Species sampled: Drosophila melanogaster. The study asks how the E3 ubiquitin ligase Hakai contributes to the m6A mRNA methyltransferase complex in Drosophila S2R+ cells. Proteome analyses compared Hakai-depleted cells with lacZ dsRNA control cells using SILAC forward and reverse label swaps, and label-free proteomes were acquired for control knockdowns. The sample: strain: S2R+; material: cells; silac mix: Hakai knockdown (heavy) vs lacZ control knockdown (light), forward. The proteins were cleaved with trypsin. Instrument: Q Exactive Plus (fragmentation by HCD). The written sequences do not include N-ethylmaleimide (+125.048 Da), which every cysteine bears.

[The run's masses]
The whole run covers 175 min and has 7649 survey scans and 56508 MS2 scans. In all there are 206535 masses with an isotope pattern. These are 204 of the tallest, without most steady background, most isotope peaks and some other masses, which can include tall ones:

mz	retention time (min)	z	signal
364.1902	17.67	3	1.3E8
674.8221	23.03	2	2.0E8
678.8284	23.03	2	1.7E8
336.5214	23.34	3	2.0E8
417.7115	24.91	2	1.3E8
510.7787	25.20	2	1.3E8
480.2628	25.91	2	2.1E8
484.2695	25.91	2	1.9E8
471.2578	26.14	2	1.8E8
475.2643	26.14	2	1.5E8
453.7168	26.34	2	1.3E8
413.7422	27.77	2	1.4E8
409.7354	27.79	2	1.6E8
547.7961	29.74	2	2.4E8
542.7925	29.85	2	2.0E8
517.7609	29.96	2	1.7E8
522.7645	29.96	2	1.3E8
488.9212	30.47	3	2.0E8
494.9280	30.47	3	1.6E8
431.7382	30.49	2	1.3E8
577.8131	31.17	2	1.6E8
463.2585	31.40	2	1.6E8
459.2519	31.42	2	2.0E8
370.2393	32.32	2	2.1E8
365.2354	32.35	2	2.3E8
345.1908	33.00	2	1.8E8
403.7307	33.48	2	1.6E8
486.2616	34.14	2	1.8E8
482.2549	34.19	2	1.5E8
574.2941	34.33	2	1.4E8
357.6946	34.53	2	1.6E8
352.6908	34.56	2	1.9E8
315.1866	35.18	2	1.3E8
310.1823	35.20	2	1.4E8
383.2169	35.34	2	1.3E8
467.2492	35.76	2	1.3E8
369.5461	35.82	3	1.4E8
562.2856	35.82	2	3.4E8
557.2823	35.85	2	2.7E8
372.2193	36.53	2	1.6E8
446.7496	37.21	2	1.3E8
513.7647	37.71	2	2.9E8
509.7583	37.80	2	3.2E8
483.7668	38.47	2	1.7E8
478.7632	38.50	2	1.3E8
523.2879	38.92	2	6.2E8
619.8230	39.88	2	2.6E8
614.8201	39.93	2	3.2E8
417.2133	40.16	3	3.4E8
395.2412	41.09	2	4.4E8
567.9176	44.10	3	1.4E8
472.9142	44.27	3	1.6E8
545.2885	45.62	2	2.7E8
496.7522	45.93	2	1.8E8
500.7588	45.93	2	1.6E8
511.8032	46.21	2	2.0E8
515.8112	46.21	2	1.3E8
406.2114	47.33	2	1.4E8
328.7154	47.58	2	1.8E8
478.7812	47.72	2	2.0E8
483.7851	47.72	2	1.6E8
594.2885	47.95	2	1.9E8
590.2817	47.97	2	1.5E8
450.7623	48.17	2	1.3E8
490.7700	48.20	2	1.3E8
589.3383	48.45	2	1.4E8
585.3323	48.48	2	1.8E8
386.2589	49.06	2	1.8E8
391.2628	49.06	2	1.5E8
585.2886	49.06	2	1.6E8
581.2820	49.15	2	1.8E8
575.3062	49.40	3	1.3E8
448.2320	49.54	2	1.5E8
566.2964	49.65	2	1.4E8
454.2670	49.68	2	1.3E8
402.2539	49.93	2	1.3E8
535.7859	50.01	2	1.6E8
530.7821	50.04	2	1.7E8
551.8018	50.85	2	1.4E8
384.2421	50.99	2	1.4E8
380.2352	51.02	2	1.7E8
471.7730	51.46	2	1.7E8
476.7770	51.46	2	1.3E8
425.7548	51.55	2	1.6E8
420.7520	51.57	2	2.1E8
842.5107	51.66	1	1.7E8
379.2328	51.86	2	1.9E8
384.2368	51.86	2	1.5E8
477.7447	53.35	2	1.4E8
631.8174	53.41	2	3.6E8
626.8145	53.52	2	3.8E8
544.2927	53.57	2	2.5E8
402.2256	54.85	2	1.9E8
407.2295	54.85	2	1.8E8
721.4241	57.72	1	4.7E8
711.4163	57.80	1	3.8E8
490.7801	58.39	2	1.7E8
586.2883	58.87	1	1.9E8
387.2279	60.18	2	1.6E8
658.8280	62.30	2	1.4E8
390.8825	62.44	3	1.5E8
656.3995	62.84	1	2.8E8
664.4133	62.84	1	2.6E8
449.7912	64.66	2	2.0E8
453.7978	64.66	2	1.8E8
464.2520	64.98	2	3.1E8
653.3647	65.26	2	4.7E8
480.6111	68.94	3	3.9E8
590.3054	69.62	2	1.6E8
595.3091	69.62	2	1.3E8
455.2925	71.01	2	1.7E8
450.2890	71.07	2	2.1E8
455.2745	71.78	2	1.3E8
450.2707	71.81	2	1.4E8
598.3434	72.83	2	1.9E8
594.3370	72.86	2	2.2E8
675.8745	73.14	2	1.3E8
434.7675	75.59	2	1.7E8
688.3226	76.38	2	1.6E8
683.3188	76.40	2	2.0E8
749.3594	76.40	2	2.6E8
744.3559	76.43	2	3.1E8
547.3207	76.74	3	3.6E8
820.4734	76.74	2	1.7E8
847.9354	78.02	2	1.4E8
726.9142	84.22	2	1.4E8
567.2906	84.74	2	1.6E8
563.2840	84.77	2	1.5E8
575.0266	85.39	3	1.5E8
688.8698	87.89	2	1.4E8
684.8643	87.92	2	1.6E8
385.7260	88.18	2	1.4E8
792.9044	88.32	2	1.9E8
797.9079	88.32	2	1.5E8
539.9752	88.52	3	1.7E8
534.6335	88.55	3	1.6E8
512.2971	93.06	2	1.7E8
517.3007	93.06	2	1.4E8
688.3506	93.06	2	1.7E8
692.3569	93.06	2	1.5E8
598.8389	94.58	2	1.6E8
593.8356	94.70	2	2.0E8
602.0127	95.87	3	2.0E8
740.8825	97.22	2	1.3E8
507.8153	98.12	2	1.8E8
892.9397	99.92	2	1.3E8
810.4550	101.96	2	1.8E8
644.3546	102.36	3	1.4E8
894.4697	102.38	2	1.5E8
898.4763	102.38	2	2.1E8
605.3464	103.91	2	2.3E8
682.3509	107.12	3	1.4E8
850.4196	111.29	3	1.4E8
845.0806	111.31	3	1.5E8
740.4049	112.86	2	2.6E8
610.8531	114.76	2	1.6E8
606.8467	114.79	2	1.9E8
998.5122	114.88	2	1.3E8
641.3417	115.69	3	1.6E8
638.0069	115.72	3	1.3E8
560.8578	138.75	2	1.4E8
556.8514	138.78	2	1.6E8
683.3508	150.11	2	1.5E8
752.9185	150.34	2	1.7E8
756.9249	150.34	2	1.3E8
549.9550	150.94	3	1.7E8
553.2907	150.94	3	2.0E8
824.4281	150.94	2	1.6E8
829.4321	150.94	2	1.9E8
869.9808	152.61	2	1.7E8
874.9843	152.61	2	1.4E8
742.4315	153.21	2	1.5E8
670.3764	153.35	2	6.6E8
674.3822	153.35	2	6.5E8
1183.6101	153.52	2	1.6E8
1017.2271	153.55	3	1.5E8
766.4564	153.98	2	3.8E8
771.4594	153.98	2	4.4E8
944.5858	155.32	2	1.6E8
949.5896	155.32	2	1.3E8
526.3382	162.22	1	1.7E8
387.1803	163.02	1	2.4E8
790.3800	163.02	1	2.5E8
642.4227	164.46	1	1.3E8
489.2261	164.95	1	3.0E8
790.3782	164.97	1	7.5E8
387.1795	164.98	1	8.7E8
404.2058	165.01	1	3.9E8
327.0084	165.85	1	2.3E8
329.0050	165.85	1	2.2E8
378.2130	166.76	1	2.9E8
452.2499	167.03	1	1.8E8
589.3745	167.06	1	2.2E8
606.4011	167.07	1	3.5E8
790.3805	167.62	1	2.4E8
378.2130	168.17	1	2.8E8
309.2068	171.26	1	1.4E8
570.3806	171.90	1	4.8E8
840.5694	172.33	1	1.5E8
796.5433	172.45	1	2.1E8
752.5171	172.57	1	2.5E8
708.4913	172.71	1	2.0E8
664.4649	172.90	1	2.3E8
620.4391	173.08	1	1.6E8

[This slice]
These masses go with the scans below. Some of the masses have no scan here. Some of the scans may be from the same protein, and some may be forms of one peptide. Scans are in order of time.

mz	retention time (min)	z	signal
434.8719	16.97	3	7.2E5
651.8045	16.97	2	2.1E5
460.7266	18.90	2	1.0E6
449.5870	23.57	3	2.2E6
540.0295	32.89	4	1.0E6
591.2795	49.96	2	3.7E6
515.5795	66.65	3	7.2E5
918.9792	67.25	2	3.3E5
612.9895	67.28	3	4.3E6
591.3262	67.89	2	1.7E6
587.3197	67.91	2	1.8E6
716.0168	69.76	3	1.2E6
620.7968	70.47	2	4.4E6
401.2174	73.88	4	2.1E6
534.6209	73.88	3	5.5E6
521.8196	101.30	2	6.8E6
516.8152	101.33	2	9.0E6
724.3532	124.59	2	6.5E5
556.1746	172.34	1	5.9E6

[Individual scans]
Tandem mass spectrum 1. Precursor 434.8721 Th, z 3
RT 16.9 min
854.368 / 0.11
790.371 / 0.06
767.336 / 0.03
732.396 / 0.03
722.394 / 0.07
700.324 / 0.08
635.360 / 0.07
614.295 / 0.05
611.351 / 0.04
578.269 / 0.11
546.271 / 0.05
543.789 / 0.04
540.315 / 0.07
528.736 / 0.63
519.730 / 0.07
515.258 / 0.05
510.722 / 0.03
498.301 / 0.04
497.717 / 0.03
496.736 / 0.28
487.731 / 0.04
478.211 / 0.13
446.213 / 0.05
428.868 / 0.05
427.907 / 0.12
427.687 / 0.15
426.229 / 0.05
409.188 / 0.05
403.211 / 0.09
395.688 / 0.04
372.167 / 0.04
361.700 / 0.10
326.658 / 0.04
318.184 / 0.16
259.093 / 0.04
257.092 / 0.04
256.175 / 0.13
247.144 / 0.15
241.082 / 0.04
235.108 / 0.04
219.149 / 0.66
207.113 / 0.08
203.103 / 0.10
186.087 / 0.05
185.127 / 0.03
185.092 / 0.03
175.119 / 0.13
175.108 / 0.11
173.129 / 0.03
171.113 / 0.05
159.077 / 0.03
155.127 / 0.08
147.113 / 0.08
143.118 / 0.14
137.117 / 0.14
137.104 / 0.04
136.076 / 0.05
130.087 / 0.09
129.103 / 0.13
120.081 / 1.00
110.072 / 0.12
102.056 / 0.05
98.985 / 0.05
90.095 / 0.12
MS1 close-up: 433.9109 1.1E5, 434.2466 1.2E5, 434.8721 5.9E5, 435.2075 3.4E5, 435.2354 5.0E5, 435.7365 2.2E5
ID: FVTTSDDKSM(ox)R
Chance of being right: 99%
Competing matches: none found
Protein: Pre-mRNA-processing factor 17 (CDC40, Q9VD52)
What each peak is: imm. F (120.081); a2 (219.149); y9^2 (528.736); y9-CH4SO^2 (496.736); y7^2 (427.687); b2 (247.144); y1 (175.119); y8^2 (478.211); int(TT-CO) (175.108); y7 (854.368); y10^2 (578.269); int(TT) (203.103); y9-H2O^2 (519.730); y7-CH4SO (790.371); y10-CH4SO^2 (546.271); y8-CH4SO^2 (446.213); precursor-H2O^3 (428.868); y3 (409.188); y7-CH4SO^2 (395.688); y5^2 (326.658); y6 (767.336); int(TT-H2O) (185.092)

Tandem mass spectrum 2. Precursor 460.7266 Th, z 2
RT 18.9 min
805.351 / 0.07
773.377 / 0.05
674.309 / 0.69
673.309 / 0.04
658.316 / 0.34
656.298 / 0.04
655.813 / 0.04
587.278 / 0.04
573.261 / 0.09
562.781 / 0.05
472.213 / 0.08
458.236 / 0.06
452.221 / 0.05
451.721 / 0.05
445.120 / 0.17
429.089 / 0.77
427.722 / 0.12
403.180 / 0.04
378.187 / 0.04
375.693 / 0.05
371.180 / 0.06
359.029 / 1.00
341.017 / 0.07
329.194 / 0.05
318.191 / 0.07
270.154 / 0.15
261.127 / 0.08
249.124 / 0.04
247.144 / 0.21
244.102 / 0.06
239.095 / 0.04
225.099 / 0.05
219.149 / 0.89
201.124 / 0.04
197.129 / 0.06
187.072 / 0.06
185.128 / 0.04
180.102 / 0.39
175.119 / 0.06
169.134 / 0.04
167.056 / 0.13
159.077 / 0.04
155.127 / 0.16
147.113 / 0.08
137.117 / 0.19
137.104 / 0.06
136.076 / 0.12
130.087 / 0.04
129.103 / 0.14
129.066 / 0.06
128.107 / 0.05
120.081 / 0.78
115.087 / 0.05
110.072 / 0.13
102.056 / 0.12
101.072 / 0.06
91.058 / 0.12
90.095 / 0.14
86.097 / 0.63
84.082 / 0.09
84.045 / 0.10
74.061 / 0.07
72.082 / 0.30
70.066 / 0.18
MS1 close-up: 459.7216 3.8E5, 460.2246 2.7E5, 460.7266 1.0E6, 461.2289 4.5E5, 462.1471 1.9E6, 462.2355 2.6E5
ID: FVTTSDDK(+8)
Chance of being right: 99%
Competing matches: none found
Protein: Pre-mRNA-processing factor 17 (CDC40, Q9VD52)
What each peak is: a2 (219.149); imm. F (120.081); y6 (674.309); imm. V (72.082); b2 (247.144); y1-H2O (137.117); y1 (155.127); y2 (270.154); y5 (573.261); y4 (472.213); imm. T (74.061); precursor-H2O^2 isotope (452.221); precursor-H2O^2 (451.721); y7 (773.377); y7-H2O^2 (378.187); y6-H2O (656.298)

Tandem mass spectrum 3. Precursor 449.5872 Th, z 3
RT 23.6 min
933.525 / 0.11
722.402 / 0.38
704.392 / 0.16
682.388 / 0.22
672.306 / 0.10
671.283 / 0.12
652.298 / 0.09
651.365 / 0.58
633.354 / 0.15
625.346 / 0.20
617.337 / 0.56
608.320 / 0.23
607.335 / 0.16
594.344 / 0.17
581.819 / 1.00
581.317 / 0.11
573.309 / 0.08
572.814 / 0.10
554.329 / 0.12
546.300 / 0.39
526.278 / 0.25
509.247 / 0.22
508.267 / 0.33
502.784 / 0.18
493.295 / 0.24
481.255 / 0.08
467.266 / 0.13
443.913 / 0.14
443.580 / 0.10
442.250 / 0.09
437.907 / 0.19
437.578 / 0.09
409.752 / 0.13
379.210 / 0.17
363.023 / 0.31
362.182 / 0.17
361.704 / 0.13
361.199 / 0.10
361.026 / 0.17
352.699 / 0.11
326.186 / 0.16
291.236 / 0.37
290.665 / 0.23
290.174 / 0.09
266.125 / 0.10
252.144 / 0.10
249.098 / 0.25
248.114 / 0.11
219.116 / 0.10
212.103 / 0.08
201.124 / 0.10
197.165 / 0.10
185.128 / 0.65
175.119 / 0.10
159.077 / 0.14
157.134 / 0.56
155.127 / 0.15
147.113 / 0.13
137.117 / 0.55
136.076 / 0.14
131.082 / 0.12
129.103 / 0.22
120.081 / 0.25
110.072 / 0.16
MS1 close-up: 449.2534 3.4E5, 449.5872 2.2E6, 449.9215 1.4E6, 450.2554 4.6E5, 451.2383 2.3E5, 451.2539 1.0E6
ID: QHLFVAGTSDK(+8)K(+8)
Chance of being right: 99%
Competing matches: none found
Protein: Pre-mRNA-processing factor 17 (CDC40, Q9VD52)
What each peak is: y6 (651.365); y1-H2O (137.117); y7 (722.402); y2 (291.236); b4-H2O (508.267); imm. F (120.081); b2-NH3 (249.098); b4 (526.278); y4 (493.295); b5-NH3 (608.320); b4-NH3 (509.247); b5 (625.346); y5 (594.344); b3 (379.210); b3-NH3 (362.182); y7-H2O (704.392); y6^2 (326.186); b5-H2O (607.335); imm. H (110.072); y1 (155.127); y6-H2O (633.354); precursor-NH3^3 (443.913); int(GT) (159.077); y7^2 (361.704); int(GT-CO) (131.082); y7-H2O^2 (352.699); b2-H2O (248.114); b3-H2O (361.199); int(DK(+8)) (252.144); b2 (266.125); precursor-H2O^3 (443.580)

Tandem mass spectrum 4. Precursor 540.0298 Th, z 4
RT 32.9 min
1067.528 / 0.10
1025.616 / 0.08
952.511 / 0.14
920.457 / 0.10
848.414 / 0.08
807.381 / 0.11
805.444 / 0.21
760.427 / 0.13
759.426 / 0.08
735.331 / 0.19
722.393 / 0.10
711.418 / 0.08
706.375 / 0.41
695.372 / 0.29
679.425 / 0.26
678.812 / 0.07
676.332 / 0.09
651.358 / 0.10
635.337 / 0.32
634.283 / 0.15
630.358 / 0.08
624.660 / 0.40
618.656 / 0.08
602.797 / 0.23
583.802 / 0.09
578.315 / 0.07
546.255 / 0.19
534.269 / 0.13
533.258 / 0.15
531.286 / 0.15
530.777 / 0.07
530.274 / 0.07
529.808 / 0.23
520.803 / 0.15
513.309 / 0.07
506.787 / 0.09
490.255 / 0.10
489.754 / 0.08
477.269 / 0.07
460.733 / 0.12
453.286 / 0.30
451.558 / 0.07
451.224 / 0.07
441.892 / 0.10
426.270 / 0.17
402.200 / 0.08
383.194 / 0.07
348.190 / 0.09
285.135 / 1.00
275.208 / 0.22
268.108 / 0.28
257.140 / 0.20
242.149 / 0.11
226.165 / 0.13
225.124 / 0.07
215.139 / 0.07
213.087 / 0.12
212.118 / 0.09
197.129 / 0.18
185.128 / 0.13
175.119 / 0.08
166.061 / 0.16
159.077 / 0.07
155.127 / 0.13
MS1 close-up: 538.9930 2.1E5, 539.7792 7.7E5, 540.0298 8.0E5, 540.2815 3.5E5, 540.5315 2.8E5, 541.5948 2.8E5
ID: FHPDNSKQHLFVAGTSDKK with an M+1 precursor
Chance of being right: 99%
Competing matches: none found
Protein: Pre-mRNA-processing factor 17 (CDC40, Q9VD52)
What each peak is: b2 (285.135); y7 (706.375); y17^3 (624.660); y6 (635.337); b10^2 (602.797); y2 (275.208); y8 (805.444); a2 (257.140); b9^2 (546.255); y9 (952.511); b11^2 (676.332); b10^3 (402.200); y4 (477.269); b11^3 isotope (451.558); b11^3 (451.224); y5 (578.315)

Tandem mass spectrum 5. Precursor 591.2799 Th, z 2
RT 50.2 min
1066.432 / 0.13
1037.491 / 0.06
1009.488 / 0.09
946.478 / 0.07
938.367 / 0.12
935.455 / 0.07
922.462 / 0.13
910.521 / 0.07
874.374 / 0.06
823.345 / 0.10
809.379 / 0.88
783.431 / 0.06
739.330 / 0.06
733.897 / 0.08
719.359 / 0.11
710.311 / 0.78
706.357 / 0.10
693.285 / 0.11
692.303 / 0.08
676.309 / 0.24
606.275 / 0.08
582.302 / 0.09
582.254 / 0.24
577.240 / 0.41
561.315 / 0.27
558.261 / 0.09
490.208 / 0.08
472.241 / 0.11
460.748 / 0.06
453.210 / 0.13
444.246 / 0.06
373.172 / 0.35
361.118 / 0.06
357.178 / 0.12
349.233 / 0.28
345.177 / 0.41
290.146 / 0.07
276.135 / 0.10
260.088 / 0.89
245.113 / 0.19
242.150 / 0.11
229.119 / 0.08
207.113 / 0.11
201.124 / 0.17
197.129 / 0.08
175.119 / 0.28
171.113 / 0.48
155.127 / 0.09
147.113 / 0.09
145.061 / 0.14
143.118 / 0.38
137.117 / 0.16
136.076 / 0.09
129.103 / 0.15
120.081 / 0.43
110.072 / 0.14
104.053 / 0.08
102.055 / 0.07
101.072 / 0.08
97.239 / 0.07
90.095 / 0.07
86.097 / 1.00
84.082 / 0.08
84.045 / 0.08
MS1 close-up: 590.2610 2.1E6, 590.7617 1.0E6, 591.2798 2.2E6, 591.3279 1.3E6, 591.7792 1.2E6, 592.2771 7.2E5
ID: SGDIVQEYDR
Chance of being right: 99%
Competing matches: none found
Protein: Pre-mRNA-processing factor 17 (CDC40, Q9VD52)
What each peak is: imm. L/I (86.097); b3 (260.088); y6 (809.379); y5 (710.311); a4 (345.177); b4 (373.172); y1 (175.119); y4 (582.254); int(DI-CO) (201.124); b2 (145.061); y3 (453.210); y7 (922.462); y5-NH3 (693.285); b5 (472.241); imm. Y (136.076); int(DI) (229.119); imm. Q (101.072); y5-H2O (692.303); imm. E-H2O (84.045); y2 (290.146); imm. E (102.055); a5 (444.246); y8 (1037.491)
Likely also present: LGADM(ox)VSCSR, charge 2, m/z 590.26; its peaks: b2 (171.113); b3 (242.150); b4 (357.178); y3 (490.208); y4 (577.240); y5 (676.309); y6 (823.345); y7 (938.367); y9 (1066.432)

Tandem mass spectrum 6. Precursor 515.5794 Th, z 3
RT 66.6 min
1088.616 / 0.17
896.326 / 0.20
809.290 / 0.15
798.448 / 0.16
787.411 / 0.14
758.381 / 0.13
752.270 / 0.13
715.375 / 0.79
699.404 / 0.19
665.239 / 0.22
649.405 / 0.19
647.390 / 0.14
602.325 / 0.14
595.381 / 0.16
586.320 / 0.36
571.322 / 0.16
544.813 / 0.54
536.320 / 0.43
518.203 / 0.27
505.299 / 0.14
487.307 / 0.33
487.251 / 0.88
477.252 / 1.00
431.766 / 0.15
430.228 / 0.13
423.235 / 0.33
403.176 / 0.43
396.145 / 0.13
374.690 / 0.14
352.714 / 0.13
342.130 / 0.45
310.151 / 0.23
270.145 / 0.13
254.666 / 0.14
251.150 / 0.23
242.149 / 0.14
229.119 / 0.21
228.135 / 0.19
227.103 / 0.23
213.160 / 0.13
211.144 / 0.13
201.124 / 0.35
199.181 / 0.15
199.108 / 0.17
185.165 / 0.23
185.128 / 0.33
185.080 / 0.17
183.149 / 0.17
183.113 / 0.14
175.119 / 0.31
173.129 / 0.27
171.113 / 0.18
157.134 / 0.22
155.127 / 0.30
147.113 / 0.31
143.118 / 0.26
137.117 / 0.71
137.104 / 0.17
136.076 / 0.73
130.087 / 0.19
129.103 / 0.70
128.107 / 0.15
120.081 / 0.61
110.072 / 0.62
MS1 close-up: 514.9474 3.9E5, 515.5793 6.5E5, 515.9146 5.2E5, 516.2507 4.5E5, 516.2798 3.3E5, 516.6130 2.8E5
ID: TAHLLLSGSM(ox)DCR
Chance of being right: 99%
Competing matches: none found
Protein: Pre-mRNA-processing factor 17 (CDC40, Q9VD52)
What each peak is: imm. H (110.072); y2 (403.176); b5 (536.320); b4 (423.235); y1 (175.119); y3 (518.203); b3 (310.151); y4 (665.239); y7 (896.326); b6 (649.405); y6 (809.290); y6-H2O^2 (396.145); y5 (752.270)

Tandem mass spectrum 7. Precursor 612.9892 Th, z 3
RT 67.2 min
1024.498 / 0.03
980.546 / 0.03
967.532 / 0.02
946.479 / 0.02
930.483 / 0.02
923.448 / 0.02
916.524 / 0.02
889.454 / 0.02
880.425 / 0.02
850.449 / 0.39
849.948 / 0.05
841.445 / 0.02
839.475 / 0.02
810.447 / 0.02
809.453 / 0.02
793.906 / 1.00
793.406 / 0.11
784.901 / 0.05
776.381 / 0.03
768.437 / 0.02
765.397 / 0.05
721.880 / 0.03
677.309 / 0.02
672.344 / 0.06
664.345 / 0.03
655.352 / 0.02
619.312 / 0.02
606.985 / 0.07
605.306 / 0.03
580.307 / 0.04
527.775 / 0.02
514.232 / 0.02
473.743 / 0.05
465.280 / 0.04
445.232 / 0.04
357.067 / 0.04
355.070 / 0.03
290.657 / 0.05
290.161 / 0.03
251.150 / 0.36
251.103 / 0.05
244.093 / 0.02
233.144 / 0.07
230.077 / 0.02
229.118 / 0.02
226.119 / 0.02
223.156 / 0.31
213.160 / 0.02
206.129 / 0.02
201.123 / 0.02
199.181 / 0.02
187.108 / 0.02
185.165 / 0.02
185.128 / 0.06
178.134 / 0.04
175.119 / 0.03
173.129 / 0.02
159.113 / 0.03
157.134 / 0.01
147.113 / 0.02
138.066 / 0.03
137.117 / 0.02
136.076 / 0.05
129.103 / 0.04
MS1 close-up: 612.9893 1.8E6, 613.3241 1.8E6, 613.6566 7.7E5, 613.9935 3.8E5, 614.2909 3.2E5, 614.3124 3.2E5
ID: HLGSVSTITFVDDNR(+10)R(+10)
Chance of being right: 99%
Competing matches: none found
Protein: Pre-mRNA-processing factor 17 (CDC40, Q9VD52)
What each peak is: y14^2 (793.906); y15^2 (850.449); b2 (251.150); a2 (223.156); precursor-H2O^3 (606.985); y3^2 (233.144); y1 (185.128); y11^2 (672.344); y13^2 (765.397); y4^2 (290.657); y14-H2O^2 (784.901); y4 (580.307); y3 (465.280); y12^2 (721.880); int(SV-CO) (159.113); b7-H2O (664.345); b3-H2O (290.161); int(DN) (230.077); int(SV) (187.108); y15-H2O^2 (841.445)

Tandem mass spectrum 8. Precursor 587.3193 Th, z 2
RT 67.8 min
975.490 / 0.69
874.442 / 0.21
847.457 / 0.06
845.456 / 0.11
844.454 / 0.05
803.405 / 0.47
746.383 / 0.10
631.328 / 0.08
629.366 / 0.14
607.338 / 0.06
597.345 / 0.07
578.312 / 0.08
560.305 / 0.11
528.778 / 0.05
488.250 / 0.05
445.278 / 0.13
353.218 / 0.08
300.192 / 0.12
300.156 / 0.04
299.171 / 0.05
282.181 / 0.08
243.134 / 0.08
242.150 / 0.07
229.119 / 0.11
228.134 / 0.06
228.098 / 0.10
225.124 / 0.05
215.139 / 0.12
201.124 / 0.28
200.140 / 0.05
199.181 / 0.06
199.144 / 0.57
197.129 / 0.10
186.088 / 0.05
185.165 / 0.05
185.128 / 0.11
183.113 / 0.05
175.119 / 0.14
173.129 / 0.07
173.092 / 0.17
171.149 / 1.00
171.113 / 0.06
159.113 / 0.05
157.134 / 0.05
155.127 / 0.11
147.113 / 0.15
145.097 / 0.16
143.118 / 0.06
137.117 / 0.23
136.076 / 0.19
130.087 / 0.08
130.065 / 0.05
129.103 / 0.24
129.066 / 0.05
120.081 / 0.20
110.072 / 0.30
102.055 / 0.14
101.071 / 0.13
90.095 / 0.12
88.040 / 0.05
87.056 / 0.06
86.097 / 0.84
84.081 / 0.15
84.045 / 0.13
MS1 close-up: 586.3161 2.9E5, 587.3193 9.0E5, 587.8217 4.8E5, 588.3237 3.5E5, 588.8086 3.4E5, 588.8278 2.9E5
ID: VVTAGWDGQIK
Chance of being right: 99%
Competing matches: none found
Protein: Pre-mRNA-processing factor 17 (CDC40, Q9VD52)
What each peak is: a2 (171.149); imm. L/I (86.097); y9 (975.490); b2 (199.144); y7 (803.405); int(VT) (201.124); y1-H2O (129.103); y8 (874.442); int(TA) (173.092); int(TA-CO) (145.097); imm. K-NH3 (84.081); y1 (147.113); imm. Q-NH3 (84.045); imm. Q (101.071); y4 (445.278); b3 (300.192); y5 (560.305); y6 (746.383); b3-H2O (282.181); precursor-H2O^2 (578.312); b4-H2O (353.218); y1-NH3 (130.087); int(VT-CO) (173.129); int(QI) (242.150); int(GQI) (299.171); y10-H2O^2 (528.778); imm. D (88.040); int(VT-H2O) (183.113); y9^2 (488.250); int(AG) (129.066); int(GQ) (186.088)

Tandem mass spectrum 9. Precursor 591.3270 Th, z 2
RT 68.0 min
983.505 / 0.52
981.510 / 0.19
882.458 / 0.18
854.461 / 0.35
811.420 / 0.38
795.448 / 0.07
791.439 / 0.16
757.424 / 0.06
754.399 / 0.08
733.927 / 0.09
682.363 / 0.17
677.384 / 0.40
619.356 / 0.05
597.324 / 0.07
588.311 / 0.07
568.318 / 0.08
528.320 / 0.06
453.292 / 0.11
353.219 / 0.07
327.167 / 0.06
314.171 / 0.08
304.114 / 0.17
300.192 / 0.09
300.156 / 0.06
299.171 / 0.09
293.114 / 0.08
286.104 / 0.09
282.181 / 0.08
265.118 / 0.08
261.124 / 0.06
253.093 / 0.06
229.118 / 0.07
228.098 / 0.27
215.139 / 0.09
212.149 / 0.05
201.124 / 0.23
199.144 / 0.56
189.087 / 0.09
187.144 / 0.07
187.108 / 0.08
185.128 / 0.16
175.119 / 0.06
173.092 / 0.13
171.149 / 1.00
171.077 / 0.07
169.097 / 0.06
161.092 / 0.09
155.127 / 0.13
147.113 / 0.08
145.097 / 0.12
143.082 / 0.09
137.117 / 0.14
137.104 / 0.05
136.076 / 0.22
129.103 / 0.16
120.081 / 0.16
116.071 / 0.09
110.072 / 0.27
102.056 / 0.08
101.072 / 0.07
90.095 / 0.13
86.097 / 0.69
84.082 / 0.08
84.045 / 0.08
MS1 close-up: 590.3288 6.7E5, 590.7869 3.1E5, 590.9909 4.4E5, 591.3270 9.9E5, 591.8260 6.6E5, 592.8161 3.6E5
Relative to scan 8, the neutral mass is about 8.02 Da heavier. The peaks in common include that scan's b2 and b3. Moved by the same mass: that scan's y1 to 155.127, y4 to 453.292, y5 to 568.318, y6 to 754.399, y7 to 811.420.
ID: VVTAGWDGQIK(+8)
Chance of being right: 99%
Competing matches: none found
Protein: Pre-mRNA-processing factor 17 (CDC40, Q9VD52)
What each peak is: a2 (171.149); imm. L/I (86.097); b2 (199.144); y9 (983.505); y7 (811.420); int(VT) (201.124); y8 (882.458); y1-H2O (137.117); int(TA) (173.092); y1 (155.127); int(TA-CO) (145.097); y4 (453.292); int(GQI) (299.171); b3 (300.192); y6 (754.399); imm. Q-NH3 (84.045); y5 (568.318); b3-H2O (282.181); imm. Q (101.072); b4-H2O (353.219)

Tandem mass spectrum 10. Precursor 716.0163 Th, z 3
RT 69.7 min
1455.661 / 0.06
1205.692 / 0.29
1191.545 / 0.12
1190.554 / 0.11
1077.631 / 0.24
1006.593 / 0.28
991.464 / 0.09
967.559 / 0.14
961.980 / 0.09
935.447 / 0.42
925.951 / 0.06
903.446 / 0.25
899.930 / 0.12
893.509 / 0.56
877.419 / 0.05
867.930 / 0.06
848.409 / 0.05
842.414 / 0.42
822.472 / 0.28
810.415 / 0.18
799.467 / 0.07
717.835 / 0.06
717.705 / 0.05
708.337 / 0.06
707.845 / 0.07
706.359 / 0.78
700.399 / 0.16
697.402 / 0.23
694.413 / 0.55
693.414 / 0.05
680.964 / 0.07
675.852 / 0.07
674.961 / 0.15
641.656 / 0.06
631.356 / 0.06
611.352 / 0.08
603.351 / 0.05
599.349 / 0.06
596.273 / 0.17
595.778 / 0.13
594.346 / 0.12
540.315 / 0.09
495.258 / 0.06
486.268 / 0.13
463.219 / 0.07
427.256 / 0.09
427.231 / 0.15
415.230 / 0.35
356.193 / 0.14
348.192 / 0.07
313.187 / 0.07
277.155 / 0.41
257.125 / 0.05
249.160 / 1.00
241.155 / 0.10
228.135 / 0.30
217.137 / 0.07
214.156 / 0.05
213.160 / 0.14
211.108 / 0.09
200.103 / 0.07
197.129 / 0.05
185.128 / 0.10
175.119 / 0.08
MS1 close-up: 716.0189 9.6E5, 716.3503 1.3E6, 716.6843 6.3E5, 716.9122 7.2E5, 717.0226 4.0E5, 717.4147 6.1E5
ID: YIADPTM(ox)HSM(ox)PAVTLAPNGK
Chance of being right: 90%
Competing matches: none found
Protein: Pre-mRNA-processing factor 17 (CDC40, Q9VD52)
What each peak is: a2 (249.160); y16^2 (842.414); y18^2 (935.447); b2 (277.155); y4 (415.230); y18-CH4SO^2 (903.446); y16-CH4SO^2 (810.415); y7 (700.399); y10 (967.559); y5 (486.268); y17^2 (899.930); b19-H2O^2 (991.464); y8 (799.467); b3 (348.192); b4 (463.219); y6 (599.349); y17-CH4SO^2 (867.930)

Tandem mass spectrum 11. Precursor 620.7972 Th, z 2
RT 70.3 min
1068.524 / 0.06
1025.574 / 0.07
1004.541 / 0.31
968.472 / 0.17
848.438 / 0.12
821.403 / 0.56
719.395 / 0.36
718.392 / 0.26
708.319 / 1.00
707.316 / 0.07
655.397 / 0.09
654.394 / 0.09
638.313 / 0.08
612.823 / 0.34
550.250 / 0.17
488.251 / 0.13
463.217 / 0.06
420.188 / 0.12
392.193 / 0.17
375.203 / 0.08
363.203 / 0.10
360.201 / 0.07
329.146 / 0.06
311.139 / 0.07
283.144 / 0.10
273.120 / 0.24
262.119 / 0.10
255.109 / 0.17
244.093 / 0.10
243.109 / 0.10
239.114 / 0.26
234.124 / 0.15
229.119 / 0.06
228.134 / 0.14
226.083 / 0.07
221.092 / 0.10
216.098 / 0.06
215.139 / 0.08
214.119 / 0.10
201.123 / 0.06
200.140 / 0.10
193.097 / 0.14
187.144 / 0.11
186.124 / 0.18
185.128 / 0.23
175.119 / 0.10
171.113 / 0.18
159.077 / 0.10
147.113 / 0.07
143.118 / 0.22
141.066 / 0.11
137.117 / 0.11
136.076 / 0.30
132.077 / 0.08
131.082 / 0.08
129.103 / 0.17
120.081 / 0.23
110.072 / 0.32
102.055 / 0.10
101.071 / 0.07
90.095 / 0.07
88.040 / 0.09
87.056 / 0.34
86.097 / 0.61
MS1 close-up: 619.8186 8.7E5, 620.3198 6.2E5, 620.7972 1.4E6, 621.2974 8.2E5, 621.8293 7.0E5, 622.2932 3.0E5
ID: GTNFLSASYDR(+10)
Chance of being right: 99%
Competing matches: none found
Protein: Pre-mRNA-processing factor 17 (CDC40, Q9VD52)
What each peak is: y6 (708.319); imm. L/I (86.097); y7 (821.403); imm. N (87.056); imm. Y (136.076); b3 (273.120); y1 (185.128); imm. F (120.081); a4 (392.193); y4 (550.250); y8 (968.472); b3-H2O (255.109); b4 (420.188); b2-H2O (141.066); b2 (159.077); imm. D (88.040); int(NFL) (375.203); a2 (131.082); y3 (463.217)

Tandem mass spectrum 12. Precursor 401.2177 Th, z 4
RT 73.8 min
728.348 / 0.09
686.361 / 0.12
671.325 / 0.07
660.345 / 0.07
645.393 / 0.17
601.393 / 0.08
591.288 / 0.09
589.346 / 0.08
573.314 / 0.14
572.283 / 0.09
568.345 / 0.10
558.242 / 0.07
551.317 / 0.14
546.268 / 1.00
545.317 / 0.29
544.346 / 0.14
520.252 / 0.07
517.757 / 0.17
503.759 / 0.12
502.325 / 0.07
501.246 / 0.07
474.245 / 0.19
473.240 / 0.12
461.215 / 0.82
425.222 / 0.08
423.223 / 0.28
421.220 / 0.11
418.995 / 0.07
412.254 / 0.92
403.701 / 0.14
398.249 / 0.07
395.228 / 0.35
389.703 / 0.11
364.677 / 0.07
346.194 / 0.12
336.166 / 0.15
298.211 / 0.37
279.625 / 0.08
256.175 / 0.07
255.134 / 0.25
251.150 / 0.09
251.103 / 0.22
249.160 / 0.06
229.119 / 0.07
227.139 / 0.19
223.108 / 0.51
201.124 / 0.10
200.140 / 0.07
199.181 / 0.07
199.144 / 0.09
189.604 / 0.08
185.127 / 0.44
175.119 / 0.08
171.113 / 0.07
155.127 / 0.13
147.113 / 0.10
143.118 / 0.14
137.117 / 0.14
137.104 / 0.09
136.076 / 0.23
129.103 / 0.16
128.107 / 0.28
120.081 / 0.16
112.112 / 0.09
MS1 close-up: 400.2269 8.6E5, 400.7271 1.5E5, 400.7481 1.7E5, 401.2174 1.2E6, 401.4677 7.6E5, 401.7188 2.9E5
ID: SYLHAPHDLGVNLR(+10)
Chance of being right: 99%
Competing matches: none found
Protein: Pre-mRNA-processing factor 17 (CDC40, Q9VD52)
What each peak is: b10^2 (546.268); y3 (412.254); b8^2 (461.215); a2 (223.108); y1 (185.127); y2 (298.211); y3-NH3 (395.228); imm. Y (136.076); b2 (251.103); b9^2 (517.757); int(LG-CO) (143.118); y5-NH3 (551.317); b7^2 (403.701); y5 (568.345); int(DL-CO) (201.124); int(LH) (251.150); b5 (572.283); int(LG) (171.113); int(PHDLG) (520.252); b4 (501.246); int(DL) (229.119)

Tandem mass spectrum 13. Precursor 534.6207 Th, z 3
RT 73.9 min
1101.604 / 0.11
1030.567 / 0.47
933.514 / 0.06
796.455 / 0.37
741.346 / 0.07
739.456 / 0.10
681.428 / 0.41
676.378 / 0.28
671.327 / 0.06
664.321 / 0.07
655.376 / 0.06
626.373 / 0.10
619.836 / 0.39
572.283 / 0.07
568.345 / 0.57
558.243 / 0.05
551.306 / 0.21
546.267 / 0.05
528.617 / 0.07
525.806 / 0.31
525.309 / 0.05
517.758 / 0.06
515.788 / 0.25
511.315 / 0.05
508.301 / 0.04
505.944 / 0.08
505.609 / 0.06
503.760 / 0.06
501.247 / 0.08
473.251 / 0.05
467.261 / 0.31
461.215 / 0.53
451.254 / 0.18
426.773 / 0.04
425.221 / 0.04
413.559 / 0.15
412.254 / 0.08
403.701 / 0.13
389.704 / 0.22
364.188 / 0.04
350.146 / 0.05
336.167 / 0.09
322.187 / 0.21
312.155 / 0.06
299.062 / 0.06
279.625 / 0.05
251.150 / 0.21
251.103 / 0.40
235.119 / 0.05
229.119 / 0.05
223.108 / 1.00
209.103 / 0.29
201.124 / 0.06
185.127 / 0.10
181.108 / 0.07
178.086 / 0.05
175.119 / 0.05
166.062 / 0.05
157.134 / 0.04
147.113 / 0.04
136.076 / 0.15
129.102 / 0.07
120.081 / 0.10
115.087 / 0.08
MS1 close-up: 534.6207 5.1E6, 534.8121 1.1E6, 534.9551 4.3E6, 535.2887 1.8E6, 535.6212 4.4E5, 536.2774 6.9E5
The same neutral mass as scan 12, in a different charge state and at about the same time. Recurring here: scan 12's b5, b7^2, b8^2, b9^2, b10^2, y1, y3 and y5.
ID: SYLHAPHDLGVNLR(+10)
Chance of being right: 99%
Competing matches: none found
Protein: Pre-mRNA-processing factor 17 (CDC40, Q9VD52)
What each peak is: a2 (223.108); y5 (568.345); b8^2 (461.215); y9 (1030.567); y6 (681.428); b2 (251.103); y11^2 (619.836); y7 (796.455); y8^2 (467.261); int(HA) (209.103); y12^2 (676.378); y9^2 (515.788); int(LH) (251.150); y10^2 (551.306); int(LHA) (322.187); y12^3 (451.254); y11^3 (413.559); imm. Y (136.076); b7^2 (403.701); y10 (1101.604); y1 (185.127); y3 (412.254); y13^3 isotope (505.944); b4 (501.247); precursor-H2O^3 (528.617); int(HA-CO) (181.108); b5 (572.283); int(DL-CO) (201.124); b9^2 (517.758); y13^3 (505.609); y8 (933.514); a4 (473.251); b10^2 (546.267); int(PH) (235.119); int(PHD) (350.146); int(DL) (229.119); b3 (364.188)

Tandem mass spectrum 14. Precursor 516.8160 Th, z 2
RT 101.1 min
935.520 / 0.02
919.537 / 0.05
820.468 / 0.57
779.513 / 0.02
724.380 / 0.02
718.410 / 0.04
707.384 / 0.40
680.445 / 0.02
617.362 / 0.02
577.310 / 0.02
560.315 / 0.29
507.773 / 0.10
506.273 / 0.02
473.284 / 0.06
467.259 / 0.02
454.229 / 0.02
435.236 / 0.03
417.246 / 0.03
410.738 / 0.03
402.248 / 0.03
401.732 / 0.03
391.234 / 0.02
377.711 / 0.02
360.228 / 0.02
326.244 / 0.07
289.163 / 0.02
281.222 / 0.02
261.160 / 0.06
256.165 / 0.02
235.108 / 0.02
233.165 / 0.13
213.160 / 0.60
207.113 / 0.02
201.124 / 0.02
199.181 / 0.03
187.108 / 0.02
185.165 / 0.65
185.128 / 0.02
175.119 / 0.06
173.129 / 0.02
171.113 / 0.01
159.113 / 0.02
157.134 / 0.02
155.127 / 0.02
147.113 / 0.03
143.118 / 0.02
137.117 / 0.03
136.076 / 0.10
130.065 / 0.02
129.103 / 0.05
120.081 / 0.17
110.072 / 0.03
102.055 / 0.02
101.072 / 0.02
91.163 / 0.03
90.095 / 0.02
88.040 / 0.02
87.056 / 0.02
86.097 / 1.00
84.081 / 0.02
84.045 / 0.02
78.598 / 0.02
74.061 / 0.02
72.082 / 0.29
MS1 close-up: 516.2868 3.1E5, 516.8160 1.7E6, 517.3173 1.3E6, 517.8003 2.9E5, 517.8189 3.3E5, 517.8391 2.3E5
ID: IVIFSALNR
Chance of being right: 99%
Competing matches: none found
Protein: Pre-mRNA-processing factor 17 (CDC40, Q9VD52)
What each peak is: imm. L/I (86.097); a2 (185.165); b2 (213.160); y7 (820.468); y6 (707.384); imm. V (72.082); y5 (560.315); imm. F (120.081); int(IF-CO) (233.165); b3 (326.244); int(IF) (261.160); y1 (175.119); y4 (473.284); y8 (919.537); y3 (402.248); y7-H2O^2 (401.732); y7^2 (410.738); y2 (289.163); int(AL) (185.128); int(AL-CO) (157.134); int(FS-CO) (207.113); int(FS) (235.108); int(VIF) (360.228); imm. N (87.056)

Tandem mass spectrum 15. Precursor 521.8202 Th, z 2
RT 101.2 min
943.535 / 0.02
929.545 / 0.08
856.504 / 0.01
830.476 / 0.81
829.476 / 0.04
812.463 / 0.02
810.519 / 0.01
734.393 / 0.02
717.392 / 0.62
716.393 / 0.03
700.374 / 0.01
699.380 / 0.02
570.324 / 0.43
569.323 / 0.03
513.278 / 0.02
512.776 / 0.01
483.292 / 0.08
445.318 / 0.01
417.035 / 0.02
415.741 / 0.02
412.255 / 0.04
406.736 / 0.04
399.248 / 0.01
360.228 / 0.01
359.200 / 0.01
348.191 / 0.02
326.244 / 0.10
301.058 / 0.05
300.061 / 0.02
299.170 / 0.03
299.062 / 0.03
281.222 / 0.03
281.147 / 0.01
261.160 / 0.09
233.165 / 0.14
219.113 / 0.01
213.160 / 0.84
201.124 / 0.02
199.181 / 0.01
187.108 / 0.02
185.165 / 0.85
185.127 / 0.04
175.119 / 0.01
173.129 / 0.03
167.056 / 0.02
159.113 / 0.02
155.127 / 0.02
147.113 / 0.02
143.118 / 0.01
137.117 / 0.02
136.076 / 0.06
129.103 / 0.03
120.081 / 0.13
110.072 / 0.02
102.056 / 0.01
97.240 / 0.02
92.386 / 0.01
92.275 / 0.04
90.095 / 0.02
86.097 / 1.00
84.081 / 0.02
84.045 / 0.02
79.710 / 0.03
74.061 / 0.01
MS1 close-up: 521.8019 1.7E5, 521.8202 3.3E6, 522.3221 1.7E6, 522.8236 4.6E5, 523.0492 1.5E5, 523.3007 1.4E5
Compared with scan 14, the neutral mass is about 10.01 Da heavier. The peaks in common include scan 14's b2 and b3. Shifted by that mass: scan 14's y1 to 185.127, y2 to 299.170, y3 to 412.255, y4 to 483.292, y5 to 570.324.
ID: IVIFSALNR(+10)
Chance of being right: 99%
Competing matches: none found
Protein: Pre-mRNA-processing factor 17 (CDC40, Q9VD52)
What each peak is: imm. L/I (86.097); a2 (185.165); b2 (213.160); y7 (830.476); y6 (717.392); y5 (570.324); int(IF-CO) (233.165); imm. F (120.081); b3 (326.244); int(IF) (261.160); y4 (483.292); y8 (929.545); y1 (185.127); y3 (412.255); y7-H2O^2 (406.736); y2 (299.170); y6-H2O (699.380); y7^2 (415.741); y7-H2O (812.463); int(IFS) (348.191); y6^2 (359.200); int(VIF) (360.228)

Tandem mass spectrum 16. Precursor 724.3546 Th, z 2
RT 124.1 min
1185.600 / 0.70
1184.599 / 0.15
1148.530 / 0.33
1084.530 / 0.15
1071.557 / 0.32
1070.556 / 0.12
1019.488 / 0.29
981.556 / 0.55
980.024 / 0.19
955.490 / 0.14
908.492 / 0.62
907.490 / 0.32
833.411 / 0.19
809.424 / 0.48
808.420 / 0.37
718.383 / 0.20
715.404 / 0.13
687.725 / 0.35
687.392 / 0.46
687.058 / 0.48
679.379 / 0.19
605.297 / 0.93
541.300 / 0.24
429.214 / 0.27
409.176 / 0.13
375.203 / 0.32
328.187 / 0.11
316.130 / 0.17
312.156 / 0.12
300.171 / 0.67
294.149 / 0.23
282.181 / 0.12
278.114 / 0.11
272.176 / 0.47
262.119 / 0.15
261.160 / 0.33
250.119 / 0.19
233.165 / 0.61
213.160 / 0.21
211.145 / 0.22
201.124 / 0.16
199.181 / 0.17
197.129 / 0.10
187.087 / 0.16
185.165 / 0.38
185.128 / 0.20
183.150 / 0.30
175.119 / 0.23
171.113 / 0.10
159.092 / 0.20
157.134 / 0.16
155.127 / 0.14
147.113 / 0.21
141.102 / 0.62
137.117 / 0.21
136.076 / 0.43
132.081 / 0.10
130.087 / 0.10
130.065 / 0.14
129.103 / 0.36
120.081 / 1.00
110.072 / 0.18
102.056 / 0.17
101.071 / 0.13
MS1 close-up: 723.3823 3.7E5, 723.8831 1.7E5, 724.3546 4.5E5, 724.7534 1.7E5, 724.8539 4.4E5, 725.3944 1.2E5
ID: IWEWDIPVDM(ox)K
Chance of being right: 99%
Competing matches: none found
Protein: Pre-mRNA-processing factor 17 (CDC40, Q9VD52)
What each peak is: y5 (605.297); b2 (300.171); a2 (272.176); y1-H2O (129.103); y9 (1148.530); y8 (1019.488); b3 (429.214); y5-CH4SO (541.300); y2 (294.149); y1 (147.113); imm. W (159.092); y6 (718.383); y7 (833.411); imm. E (102.056); y9-CH4SO (1084.530); y8-CH4SO (955.490); y3 (409.176); int(PVD) (312.156); y1-NH3 (130.087)
Likely also present: LFNYVEYEVLR, charge 2, m/z 722.88; its peaks: y1 (175.119); b2 (261.160); b3 (375.203); y5 (679.379); y6 (808.420); y7 (907.490); y8 (1070.556); y9 (1184.599)

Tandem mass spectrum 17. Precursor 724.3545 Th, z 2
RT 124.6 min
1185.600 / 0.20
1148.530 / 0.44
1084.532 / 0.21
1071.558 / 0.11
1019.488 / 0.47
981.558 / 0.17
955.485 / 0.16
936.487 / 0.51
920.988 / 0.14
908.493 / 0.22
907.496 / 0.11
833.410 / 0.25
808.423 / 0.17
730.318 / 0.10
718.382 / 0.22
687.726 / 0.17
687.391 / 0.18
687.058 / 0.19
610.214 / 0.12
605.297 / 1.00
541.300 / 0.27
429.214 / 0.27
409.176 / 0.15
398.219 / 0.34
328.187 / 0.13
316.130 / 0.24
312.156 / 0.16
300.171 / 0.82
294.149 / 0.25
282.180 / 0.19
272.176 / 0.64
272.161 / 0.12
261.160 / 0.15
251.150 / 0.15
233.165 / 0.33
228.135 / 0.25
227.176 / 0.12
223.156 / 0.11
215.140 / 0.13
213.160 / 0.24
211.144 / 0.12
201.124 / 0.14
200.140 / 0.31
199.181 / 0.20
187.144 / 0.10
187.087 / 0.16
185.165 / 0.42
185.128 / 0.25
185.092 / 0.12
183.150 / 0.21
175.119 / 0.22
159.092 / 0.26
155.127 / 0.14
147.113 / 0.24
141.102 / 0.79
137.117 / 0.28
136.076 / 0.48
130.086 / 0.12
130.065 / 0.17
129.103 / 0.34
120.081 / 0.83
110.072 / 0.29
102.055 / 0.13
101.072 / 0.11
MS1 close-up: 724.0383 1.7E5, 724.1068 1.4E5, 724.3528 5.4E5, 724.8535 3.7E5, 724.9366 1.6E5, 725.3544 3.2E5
The same precursor as scan 16 and at about the same time. The peaks in common include scan 16's y1, y2, y3, y5, y6, y7, y8 and y9.
ID: IWEWDIPVDM(ox)K
Chance of being right: 99%
Competing matches: none found
Protein: Pre-mRNA-processing factor 17 (CDC40, Q9VD52)
What each peak is: y5 (605.297); b2 (300.171); a2 (272.176); y8 (1019.488); y9 (1148.530); y1-H2O (129.103); b3 (429.214); y5-CH4SO (541.300); imm. W (159.092); y2 (294.149); y7 (833.410); y1 (147.113); y6 (718.382); y9-CH4SO (1084.532); y8-CH4SO (955.485); int(PVD) (312.156); y3 (409.176); imm. E (102.055); y1-NH3 (130.086); b5 (730.318)

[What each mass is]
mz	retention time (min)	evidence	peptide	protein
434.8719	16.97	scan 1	FVTTSDDKSM(ox)R	CDC40
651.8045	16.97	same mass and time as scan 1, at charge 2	FVTTSDDKSM(ox)R	CDC40
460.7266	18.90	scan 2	FVTTSDDK(+8)	CDC40
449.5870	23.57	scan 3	QHLFVAGTSDK(+8)K(+8)	CDC40
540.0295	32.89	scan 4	FHPDNSKQHLFVAGTSDKK with an M+1 precursor	CDC40
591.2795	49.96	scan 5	SGDIVQEYDR	CDC40
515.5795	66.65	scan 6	TAHLLLSGSM(ox)DCR	CDC40
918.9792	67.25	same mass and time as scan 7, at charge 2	HLGSVSTITFVDDNR(+10)R(+10)	CDC40
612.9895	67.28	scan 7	HLGSVSTITFVDDNR(+10)R(+10)	CDC40
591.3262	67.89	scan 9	VVTAGWDGQIK(+8)	CDC40
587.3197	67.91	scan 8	VVTAGWDGQIK	CDC40
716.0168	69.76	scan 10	YIADPTM(ox)HSM(ox)PAVTLAPNGK	CDC40
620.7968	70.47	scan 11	GTNFLSASYDR(+10)	CDC40
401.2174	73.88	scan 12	SYLHAPHDLGVNLR(+10)	CDC40
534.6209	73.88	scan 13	SYLHAPHDLGVNLR(+10)	CDC40
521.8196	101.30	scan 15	IVIFSALNR(+10)	CDC40
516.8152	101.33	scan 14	IVIFSALNR	CDC40
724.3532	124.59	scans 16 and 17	IWEWDIPVDM(ox)K	CDC40
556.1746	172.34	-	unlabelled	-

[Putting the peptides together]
- Scans 1, 2, 3, 4, 5, 6, 7, 8, 9, 10, 11, 12, 13, 14, 15, 16 and 17: 13 peptides of Pre-mRNA-processing factor 17 (CDC40, Q9VD52). These scans cover residues 250-263, 297-309, 341-351, 378-396, 404-471, 482-490 and 563-573 of its 576 residues.